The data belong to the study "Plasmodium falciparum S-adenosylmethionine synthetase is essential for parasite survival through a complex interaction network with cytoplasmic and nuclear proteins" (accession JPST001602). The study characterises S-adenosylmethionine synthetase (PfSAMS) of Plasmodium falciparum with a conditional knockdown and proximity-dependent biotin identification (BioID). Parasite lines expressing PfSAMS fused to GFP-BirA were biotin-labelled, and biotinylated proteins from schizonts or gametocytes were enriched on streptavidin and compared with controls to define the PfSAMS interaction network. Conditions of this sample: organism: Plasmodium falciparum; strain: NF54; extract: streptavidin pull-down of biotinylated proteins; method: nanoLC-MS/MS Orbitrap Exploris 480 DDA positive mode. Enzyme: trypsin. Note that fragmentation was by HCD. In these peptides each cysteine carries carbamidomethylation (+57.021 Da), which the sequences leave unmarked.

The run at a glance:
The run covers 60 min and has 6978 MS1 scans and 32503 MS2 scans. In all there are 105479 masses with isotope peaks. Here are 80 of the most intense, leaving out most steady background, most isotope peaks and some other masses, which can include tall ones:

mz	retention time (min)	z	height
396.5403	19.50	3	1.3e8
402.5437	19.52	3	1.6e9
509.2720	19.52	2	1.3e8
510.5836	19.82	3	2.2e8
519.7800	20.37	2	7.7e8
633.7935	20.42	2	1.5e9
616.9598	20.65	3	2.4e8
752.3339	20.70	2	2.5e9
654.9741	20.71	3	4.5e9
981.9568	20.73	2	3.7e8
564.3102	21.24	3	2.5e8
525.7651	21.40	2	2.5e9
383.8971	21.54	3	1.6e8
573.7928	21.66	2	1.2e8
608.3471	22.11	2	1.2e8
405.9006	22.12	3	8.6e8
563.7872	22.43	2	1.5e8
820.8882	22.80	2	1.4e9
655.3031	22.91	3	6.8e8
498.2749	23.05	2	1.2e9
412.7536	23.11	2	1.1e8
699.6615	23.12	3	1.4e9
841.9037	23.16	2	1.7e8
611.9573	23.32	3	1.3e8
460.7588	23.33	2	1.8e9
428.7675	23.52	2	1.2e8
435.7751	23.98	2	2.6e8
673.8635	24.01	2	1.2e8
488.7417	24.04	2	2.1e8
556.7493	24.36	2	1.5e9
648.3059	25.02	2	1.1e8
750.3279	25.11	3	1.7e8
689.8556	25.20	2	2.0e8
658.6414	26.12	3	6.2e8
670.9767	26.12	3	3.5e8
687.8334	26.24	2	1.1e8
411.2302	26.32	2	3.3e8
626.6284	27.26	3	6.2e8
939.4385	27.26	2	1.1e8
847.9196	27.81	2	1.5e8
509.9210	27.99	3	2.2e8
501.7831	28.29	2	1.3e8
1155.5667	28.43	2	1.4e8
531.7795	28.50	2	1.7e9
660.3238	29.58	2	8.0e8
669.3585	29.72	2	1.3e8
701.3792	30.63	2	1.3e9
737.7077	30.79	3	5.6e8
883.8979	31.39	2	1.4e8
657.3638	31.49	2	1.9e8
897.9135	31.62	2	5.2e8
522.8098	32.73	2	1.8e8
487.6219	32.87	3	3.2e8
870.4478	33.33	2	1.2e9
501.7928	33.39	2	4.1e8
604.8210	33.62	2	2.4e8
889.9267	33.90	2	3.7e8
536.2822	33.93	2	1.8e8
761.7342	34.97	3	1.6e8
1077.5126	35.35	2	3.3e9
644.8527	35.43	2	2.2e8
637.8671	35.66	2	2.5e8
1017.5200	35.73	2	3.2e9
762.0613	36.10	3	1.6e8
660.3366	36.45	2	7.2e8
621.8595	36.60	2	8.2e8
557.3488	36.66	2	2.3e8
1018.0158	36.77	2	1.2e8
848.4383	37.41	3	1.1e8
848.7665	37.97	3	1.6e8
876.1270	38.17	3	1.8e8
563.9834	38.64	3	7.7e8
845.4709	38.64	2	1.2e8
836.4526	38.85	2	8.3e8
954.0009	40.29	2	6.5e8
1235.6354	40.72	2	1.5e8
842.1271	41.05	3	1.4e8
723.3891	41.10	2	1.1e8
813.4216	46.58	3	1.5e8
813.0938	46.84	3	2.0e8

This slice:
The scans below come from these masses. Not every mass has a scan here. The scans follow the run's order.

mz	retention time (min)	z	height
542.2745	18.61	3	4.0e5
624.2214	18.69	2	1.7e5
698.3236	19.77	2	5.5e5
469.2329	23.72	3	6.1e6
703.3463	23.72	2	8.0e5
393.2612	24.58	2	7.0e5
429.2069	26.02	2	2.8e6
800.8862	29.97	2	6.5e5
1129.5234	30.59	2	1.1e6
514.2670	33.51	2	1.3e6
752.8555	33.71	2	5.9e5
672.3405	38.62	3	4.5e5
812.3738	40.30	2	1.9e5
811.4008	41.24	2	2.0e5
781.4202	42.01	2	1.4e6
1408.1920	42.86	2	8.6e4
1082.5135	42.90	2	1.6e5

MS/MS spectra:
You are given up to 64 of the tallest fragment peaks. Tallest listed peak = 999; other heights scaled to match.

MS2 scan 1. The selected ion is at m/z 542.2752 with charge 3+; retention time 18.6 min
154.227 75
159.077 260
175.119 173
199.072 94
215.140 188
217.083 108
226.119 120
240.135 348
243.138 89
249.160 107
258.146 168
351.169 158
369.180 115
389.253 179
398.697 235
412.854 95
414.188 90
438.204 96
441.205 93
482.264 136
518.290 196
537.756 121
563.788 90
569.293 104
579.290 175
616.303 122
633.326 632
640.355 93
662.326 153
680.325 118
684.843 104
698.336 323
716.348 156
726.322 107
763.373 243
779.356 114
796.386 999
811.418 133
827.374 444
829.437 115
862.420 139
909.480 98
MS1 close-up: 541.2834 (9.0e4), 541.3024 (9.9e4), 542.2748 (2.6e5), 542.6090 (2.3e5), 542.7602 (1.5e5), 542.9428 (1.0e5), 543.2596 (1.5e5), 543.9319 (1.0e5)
ID: EKELSEIYDENKK, secure, 99%
Fragment matches:
- 389.25: y3
- 518.29: y4
- 633.33: y5
- 796.39: y6
- 398.70: y6^2+
- 258.15: b2
- 716.35: b6
- 829.44: b7
- 779.36: y6-NH3
- 240.14: b2-H2O
- 369.18: b3-H2O
- 482.26: b4-H2O
- 569.29: b5-H2O
- 698.34: b6-H2O
- 811.42: b7-H2O
- 199.07: internal SE-H2O
- 217.08: internal SE

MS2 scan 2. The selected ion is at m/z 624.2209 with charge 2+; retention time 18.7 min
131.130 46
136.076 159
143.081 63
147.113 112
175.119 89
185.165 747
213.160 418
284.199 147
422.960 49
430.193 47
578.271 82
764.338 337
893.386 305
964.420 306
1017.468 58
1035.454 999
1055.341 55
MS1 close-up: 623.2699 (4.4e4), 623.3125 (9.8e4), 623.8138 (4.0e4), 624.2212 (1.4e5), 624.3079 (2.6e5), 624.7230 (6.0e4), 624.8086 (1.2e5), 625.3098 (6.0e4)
ID: unknown

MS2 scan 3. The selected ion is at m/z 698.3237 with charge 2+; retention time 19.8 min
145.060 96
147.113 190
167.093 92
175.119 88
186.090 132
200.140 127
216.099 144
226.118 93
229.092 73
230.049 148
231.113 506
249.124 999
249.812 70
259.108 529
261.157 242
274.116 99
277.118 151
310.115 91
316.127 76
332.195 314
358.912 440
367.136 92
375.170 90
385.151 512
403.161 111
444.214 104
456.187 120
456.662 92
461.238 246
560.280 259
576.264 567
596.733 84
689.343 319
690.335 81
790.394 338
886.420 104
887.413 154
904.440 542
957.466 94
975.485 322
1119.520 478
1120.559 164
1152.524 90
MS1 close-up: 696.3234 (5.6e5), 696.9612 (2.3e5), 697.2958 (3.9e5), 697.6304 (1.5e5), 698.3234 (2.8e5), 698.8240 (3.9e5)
ID: EFGSANTIDEANK, secure, 99%
Fragment matches:
- 147.11: y1
- 261.16: y2
- 332.20: y3
- 461.24: y4
- 576.26: y5
- 689.34: y6
- 790.39: y7
- 904.44: y8
- 975.49: y9
- 1119.52: y11
- 277.12: b2
- 444.21: y4-NH3
- 886.42: y8-H2O
- 887.41: y8-NH3
- 957.47: y9-H2O
- 259.11: b2-H2O
- 316.13: b3-H2O
- 403.16: b4-H2O
- 249.12: a2
- 145.06: internal GS
- 186.09: internal AN
- 216.10: internal NT

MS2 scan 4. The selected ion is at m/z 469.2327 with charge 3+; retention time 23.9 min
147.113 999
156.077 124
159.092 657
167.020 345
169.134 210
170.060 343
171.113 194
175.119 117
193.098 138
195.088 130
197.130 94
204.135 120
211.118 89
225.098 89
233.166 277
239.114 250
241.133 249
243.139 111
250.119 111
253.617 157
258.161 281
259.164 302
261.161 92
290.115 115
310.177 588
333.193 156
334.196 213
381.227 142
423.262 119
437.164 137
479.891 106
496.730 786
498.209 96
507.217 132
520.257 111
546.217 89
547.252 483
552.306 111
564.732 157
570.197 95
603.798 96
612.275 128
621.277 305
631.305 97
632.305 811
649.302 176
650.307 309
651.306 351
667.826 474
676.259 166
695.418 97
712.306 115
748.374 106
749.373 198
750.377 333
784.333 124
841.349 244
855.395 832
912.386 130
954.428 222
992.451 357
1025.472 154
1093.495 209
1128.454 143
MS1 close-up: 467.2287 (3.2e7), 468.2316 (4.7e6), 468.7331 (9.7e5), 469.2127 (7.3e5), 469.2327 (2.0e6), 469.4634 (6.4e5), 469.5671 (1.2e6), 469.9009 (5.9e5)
ID: AAGITHGMDELYK, secure, 99%
Fragment matches:
- 147.11: y1
- 310.18: y2
- 423.26: y3
- 552.31: y4
- 855.40: y7
- 992.45: y8
- 496.73: y8^2+
- 1093.50: y9
- 547.25: y9^2+
- 603.80: y10^2+
- 632.31: y11^2+
- 667.83: y12^2+
- 650.31: y5-NH3
- 621.28: b12-H2O^2+
- 171.11: internal GI
- 195.09: internal HG
- 211.12: internal TH-CO
- 239.11: internal TH

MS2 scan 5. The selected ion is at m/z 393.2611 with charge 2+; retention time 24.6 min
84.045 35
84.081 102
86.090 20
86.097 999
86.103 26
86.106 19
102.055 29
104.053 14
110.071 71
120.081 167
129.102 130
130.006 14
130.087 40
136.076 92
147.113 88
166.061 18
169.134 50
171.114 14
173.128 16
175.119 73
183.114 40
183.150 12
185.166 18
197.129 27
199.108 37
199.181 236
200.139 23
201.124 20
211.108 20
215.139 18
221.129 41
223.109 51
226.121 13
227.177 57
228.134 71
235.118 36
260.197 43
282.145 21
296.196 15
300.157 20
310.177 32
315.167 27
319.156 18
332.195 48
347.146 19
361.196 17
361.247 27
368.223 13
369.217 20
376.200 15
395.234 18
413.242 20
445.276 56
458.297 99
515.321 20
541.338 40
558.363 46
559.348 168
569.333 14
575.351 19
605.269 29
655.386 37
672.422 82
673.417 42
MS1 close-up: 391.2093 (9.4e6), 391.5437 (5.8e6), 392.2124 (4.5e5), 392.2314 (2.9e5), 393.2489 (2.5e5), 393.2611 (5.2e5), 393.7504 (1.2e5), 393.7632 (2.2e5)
ID: IITPTLK, secure, 98%
Fragment matches:
- 147.11: y1
- 260.20: y2
- 361.25: y3
- 458.30: y4
- 559.35: y5
- 672.42: y6
- 227.18: b2
- 129.10: y1-H2O
- 130.09: y1-NH3
- 541.34: y5-H2O
- 199.18: a2
- 171.11: internal TP-CO
- 197.13: internal IT-H2O
- 199.11: internal TP
- 215.14: internal IT
- 282.15: internal TPT-H2O
- 300.16: internal TPT
- 413.24: internal ITPT
- 84.08: immonium K-NH3
- 86.10: immonium L/I

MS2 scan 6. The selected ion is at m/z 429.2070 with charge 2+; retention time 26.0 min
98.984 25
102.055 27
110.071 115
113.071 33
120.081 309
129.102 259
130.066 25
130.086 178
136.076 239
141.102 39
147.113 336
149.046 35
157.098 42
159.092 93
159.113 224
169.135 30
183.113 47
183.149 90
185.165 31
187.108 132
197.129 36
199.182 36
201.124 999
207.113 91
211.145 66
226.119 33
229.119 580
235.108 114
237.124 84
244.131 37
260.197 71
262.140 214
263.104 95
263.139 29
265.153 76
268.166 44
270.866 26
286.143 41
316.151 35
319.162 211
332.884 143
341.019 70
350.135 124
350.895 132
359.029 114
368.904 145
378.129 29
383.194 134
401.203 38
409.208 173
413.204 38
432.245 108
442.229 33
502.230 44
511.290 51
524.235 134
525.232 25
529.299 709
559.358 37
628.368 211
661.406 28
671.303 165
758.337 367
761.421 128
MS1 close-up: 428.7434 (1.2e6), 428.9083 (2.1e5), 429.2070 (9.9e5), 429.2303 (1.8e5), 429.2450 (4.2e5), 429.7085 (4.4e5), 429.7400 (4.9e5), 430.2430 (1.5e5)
ID: VSFDFDK, secure, 99%
Fragment matches:
- 147.11: y1
- 262.14: y2
- 409.21: y3
- 524.24: y4
- 671.30: y5
- 758.34: y6
- 187.11: b2
- 129.10: y1-H2O
- 130.09: y1-NH3
- 244.13: y2-H2O
- 159.11: a2
- 350.14: internal SFD
- 378.13: internal DFD
- 120.08: immonium F
Likely also present: DLVPLGDK, 2+, precursor 428.74. Ions: b2 229.12, y3 319.16, y4 432.25, y5 529.30, y6 628.37

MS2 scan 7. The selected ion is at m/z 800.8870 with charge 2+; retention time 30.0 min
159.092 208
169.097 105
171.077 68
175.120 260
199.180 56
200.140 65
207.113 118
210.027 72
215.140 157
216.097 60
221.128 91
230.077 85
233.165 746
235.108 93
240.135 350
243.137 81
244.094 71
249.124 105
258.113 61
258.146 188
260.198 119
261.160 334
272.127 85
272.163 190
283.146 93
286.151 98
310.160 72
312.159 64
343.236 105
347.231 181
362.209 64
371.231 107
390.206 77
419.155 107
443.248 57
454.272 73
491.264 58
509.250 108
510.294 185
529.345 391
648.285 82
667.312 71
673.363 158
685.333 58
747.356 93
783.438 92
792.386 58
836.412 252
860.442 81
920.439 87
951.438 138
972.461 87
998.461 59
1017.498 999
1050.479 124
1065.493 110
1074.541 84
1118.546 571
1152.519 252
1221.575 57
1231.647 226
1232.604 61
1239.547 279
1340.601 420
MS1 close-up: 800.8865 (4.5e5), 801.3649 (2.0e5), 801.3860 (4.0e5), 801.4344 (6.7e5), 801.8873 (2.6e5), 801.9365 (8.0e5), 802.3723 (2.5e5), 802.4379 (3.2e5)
ID: LFTSSNDYYYSLK, probable, 90%
Fragment matches:
- 260.20: y2
- 347.23: y3
- 510.29: y4
- 673.36: y5
- 836.41: y6
- 951.44: y7
- 1065.49: y8
- 1152.52: y9
- 1239.55: y10
- 1340.60: y11
- 261.16: b2
- 362.21: b3
- 233.17: a2
Likely also present: VSALLTPAEQTGTWK, 2+, precursor 801.43. Ions: b3 258.15, b4 371.23, y4 491.26, y9 1017.50, y10 1118.55

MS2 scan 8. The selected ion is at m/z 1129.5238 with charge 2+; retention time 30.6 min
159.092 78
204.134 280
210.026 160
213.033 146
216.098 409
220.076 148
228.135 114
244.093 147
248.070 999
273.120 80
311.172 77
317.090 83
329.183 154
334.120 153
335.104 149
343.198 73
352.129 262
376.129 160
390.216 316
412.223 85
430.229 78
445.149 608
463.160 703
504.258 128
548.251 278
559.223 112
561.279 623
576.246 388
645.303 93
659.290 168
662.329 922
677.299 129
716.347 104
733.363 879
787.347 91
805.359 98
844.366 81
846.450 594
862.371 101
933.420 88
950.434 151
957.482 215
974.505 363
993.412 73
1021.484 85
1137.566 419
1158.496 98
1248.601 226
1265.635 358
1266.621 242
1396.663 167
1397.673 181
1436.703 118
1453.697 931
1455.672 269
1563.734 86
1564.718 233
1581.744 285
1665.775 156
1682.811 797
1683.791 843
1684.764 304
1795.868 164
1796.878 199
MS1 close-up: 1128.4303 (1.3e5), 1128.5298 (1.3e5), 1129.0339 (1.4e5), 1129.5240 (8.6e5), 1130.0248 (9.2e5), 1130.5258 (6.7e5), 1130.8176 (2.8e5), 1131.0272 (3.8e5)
ID: SCSQITQGMQYQLATGNWGK, secure, 99%
Fragment matches:
- 204.13: y2
- 390.22: y3
- 504.26: y4
- 561.28: y5
- 662.33: y6
- 733.36: y7
- 846.45: y8
- 974.51: y9
- 1137.57: y10
- 1265.64: y11
- 1396.66: y12
- 1453.70: y13
- 1581.74: y14
- 1682.81: y15
- 1795.87: y16
- 248.07: b2
- 335.10: b3
- 463.16: b4
- 576.25: b5
- 677.30: b6
- 805.36: b7
- 862.37: b8
- 993.41: b9
- 645.30: y6-NH3
- 716.35: y7-NH3
- 957.48: y9-NH3
- 1248.60: y11-NH3
- 1563.73: y14-H2O
- 1564.72: y14-NH3
- 1665.78: y15-NH3
- 317.09: b3-H2O
- 445.15: b4-H2O
- 559.22: b5-NH3
- 659.29: b6-H2O
- 787.35: b7-H2O
- 844.37: b8-H2O
- 220.08: a2
- 548.25: a5
- 216.10: internal SQ
- 273.12: internal TGN
- 311.17: internal SQI-H2O
- 329.18: internal SQI
- 343.20: internal QIT
- 376.13: internal CSQ
- 430.23: internal SQIT
- 159.09: immonium W
- 1397.67: y12 iso1
- 1796.88: y16 iso1

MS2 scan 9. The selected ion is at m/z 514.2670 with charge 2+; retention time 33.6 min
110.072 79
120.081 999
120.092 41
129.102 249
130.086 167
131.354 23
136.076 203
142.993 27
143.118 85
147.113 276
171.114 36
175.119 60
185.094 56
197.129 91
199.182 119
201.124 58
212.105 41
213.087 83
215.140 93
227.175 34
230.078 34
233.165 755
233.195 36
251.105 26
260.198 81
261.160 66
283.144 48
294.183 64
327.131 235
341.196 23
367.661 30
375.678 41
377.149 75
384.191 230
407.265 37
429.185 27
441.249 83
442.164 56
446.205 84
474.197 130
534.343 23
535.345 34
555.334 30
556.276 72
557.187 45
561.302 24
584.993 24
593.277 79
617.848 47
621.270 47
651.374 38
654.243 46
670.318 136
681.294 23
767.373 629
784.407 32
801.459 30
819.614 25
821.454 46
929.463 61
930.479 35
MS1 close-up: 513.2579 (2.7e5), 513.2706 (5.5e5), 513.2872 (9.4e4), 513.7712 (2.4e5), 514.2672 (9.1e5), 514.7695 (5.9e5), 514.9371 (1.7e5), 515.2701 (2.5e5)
ID: FIPNDFFK, secure, 99%
Fragment matches:
- 147.11: y1
- 294.18: y2
- 441.25: y3
- 556.28: y4
- 670.32: y5
- 767.37: y6
- 384.19: y6^2+
- 261.16: b2
- 129.10: y1-H2O
- 130.09: y1-NH3
- 375.68: y6-NH3^2+
- 233.17: a2
- 212.11: internal PN
- 230.08: internal ND
- 327.13: internal PND
- 377.15: internal NDF
- 474.20: internal PNDF
- 621.27: internal PNDFF
- 120.08: immonium F

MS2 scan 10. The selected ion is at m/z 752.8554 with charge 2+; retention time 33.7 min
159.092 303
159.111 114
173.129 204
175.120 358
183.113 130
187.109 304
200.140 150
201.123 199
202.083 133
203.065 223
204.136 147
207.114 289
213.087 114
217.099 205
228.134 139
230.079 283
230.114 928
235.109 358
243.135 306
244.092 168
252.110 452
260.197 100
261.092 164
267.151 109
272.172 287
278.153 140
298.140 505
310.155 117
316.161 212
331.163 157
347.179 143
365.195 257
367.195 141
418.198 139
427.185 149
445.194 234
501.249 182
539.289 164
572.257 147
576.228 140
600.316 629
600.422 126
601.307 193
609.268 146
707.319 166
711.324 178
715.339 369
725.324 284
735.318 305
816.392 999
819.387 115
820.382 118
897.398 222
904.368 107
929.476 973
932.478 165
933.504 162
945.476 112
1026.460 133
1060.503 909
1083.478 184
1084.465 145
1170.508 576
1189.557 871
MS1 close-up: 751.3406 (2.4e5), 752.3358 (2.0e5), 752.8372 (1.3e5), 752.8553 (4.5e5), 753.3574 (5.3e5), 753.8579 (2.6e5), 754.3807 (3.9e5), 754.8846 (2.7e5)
ID: DSIEMITDVYYR, secure, 99%
Fragment matches:
- 175.12: y1
- 501.25: y3
- 600.32: y4
- 715.34: y5
- 816.39: y6
- 929.48: y7
- 1060.50: y8
- 1189.56: y9
- 203.07: b2
- 445.19: b4
- 576.23: b5
- 298.14: b3-H2O
- 427.19: b4-H2O

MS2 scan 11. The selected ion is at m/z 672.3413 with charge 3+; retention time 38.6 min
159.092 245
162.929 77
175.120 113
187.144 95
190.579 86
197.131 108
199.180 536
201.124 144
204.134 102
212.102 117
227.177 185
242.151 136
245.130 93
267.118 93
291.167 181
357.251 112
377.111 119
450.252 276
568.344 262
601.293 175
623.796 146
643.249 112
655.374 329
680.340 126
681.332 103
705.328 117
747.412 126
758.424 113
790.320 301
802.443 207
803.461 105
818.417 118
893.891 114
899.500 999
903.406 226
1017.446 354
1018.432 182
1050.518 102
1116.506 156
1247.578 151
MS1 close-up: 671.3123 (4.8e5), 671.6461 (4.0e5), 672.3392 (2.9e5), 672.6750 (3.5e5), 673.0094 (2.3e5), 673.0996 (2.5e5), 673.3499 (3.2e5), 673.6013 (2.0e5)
ID: NEFHDFLNVPFSPNPLK, secure, 99%
Fragment matches:
- 357.25: y3
- 568.34: y5
- 655.37: y6
- 802.44: y7
- 899.50: y8
- 450.25: y8^2+
- 643.25: b5
- 790.32: b6
- 903.41: b7
- 1017.45: b8
- 1116.51: b9
- 197.13: internal VP
- 212.10: internal PN
- 245.13: internal PF

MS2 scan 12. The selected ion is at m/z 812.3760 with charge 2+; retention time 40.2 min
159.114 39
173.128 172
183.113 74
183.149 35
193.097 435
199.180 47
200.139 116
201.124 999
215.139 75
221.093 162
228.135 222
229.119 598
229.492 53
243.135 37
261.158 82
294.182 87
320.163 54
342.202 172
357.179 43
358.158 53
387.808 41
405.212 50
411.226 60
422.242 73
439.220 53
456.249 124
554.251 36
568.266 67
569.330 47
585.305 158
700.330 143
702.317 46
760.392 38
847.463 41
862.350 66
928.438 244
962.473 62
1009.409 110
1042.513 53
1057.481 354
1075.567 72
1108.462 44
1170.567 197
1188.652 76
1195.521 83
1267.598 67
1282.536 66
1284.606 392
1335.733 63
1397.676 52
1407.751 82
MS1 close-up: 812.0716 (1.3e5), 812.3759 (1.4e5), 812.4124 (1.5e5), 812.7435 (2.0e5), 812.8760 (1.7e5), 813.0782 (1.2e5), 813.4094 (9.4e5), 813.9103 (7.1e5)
ID: DILSSVFCYYDNK, secure, 99%
Fragment matches:
- 261.16: y2
- 702.32: y5
- 862.35: y6
- 1009.41: y7
- 1108.46: y8
- 1195.52: y9
- 1282.54: y10
- 229.12: b2
- 342.20: b3
- 411.23: b4-H2O
- 201.12: a2

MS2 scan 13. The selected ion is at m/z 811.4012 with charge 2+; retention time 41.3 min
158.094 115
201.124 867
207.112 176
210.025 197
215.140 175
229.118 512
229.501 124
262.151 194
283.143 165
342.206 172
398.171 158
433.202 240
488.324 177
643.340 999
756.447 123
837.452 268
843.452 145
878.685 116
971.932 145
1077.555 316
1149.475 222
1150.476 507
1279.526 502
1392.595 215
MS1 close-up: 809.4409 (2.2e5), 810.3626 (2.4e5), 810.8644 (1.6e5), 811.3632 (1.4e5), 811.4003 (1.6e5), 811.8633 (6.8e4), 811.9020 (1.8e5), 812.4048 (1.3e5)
ID: FSYFSFSIPIGNDK, probable, 90%
Fragment matches:
- 433.20: y4
- 643.34: y6
- 843.45: y8
- 1077.56: y10
- 398.17: b3
- 207.11: a2

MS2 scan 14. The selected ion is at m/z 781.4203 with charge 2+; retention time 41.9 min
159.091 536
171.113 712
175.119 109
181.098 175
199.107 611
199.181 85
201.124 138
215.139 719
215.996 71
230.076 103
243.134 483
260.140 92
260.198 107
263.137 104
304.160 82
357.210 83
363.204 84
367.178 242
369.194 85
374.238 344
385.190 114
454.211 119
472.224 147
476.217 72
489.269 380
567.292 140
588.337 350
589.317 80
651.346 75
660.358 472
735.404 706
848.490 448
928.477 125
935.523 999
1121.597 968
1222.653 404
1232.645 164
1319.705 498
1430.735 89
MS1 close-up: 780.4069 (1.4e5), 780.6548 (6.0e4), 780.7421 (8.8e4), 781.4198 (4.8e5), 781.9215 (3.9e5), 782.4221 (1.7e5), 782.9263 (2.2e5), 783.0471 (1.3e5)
ID: LEPTWSLFVDNLK, secure, 99%
Fragment matches:
- 260.20: y2
- 374.24: y3
- 489.27: y4
- 588.34: y5
- 735.40: y6
- 848.49: y7
- 935.52: y8
- 1121.60: y9
- 1222.65: y10
- 1319.71: y11
- 660.36: y11^2+
- 243.13: b2
- 357.21: y3-NH3
- 651.35: y11-H2O^2+
- 1430.74: y12-H2O
- 215.14: a2
- 171.11: internal PT-CO
- 181.10: internal PT-H2O
- 199.11: internal PT
- 201.12: internal SL
- 230.08: internal DN
- 367.18: internal PTW-H2O
- 385.19: internal PTW
- 472.22: internal PTWS
- 476.22: internal FVDN
- 159.09: immonium W

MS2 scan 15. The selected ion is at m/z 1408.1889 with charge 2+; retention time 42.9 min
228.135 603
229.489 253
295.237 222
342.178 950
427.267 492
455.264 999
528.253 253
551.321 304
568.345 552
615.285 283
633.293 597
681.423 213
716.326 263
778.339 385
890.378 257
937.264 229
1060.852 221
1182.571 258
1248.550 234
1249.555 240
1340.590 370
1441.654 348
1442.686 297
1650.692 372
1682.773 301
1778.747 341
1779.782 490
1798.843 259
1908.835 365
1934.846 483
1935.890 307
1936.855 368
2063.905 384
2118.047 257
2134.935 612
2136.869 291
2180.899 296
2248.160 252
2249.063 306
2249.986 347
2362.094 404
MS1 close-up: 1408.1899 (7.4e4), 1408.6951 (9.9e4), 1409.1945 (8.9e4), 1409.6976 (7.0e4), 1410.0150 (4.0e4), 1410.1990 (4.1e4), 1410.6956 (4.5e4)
ID: LNNIIIAEGVQECIENNIYSSMYK, secure, 99%
Fragment matches:
- 528.25: y4
- 615.29: y5
- 778.34: y6
- 1248.55: y10
- 1650.69: y13
- 1778.75: y14
- 1934.85: y16
- 2063.91: y17
- 2134.94: y18
- 228.14: b2
- 342.18: b3
- 455.26: b4
- 568.35: b5
- 681.42: b6
- 551.32: b5-NH3
- 427.27: a4
- 1249.56: y10 iso1

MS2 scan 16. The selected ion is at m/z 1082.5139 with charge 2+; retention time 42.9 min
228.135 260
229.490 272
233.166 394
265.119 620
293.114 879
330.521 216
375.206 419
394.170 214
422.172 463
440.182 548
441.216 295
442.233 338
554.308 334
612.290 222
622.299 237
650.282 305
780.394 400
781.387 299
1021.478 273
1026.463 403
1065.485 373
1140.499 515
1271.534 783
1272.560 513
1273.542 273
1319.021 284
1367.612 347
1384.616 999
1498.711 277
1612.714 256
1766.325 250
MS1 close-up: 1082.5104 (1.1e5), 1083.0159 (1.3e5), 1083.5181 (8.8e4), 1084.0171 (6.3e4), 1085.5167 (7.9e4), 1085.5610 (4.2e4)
ID: EYFLNIIMNENNDLYMK, secure, 99%
Fragment matches:
- 441.22: y3
- 554.31: y4
- 1026.46: y8
- 1140.50: y9
- 1271.53: y10
- 1384.62: y11
- 293.11: b2
- 440.18: b3
- 780.39: b6
- 1367.61: y11-NH3
- 422.17: b3-H2O
- 650.28: b5-NH3
- 265.12: a2
- 228.14: internal LN

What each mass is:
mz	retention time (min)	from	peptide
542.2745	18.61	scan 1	EKELSEIYDENKK
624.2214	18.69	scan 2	unlabelled
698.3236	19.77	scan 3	EFGSANTIDEANK
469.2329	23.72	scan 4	AAGITHGMDELYK
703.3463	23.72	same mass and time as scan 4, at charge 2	AAGITHGMDELYK
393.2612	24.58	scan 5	IITPTLK
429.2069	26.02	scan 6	VSFDFDK
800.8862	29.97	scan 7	LFTSSNDYYYSLK
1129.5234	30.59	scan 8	SCSQITQGMQYQLATGNWGK
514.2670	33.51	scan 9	FIPNDFFK
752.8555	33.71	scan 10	DSIEMITDVYYR
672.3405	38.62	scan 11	NEFHDFLNVPFSPNPLK
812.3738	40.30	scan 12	DILSSVFCYYDNK
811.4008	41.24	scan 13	FSYFSFSIPIGNDK
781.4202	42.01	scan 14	LEPTWSLFVDNLK
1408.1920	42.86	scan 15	LNNIIIAEGVQECIENNIYSSMYK
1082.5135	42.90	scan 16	EYFLNIIMNENNDLYMK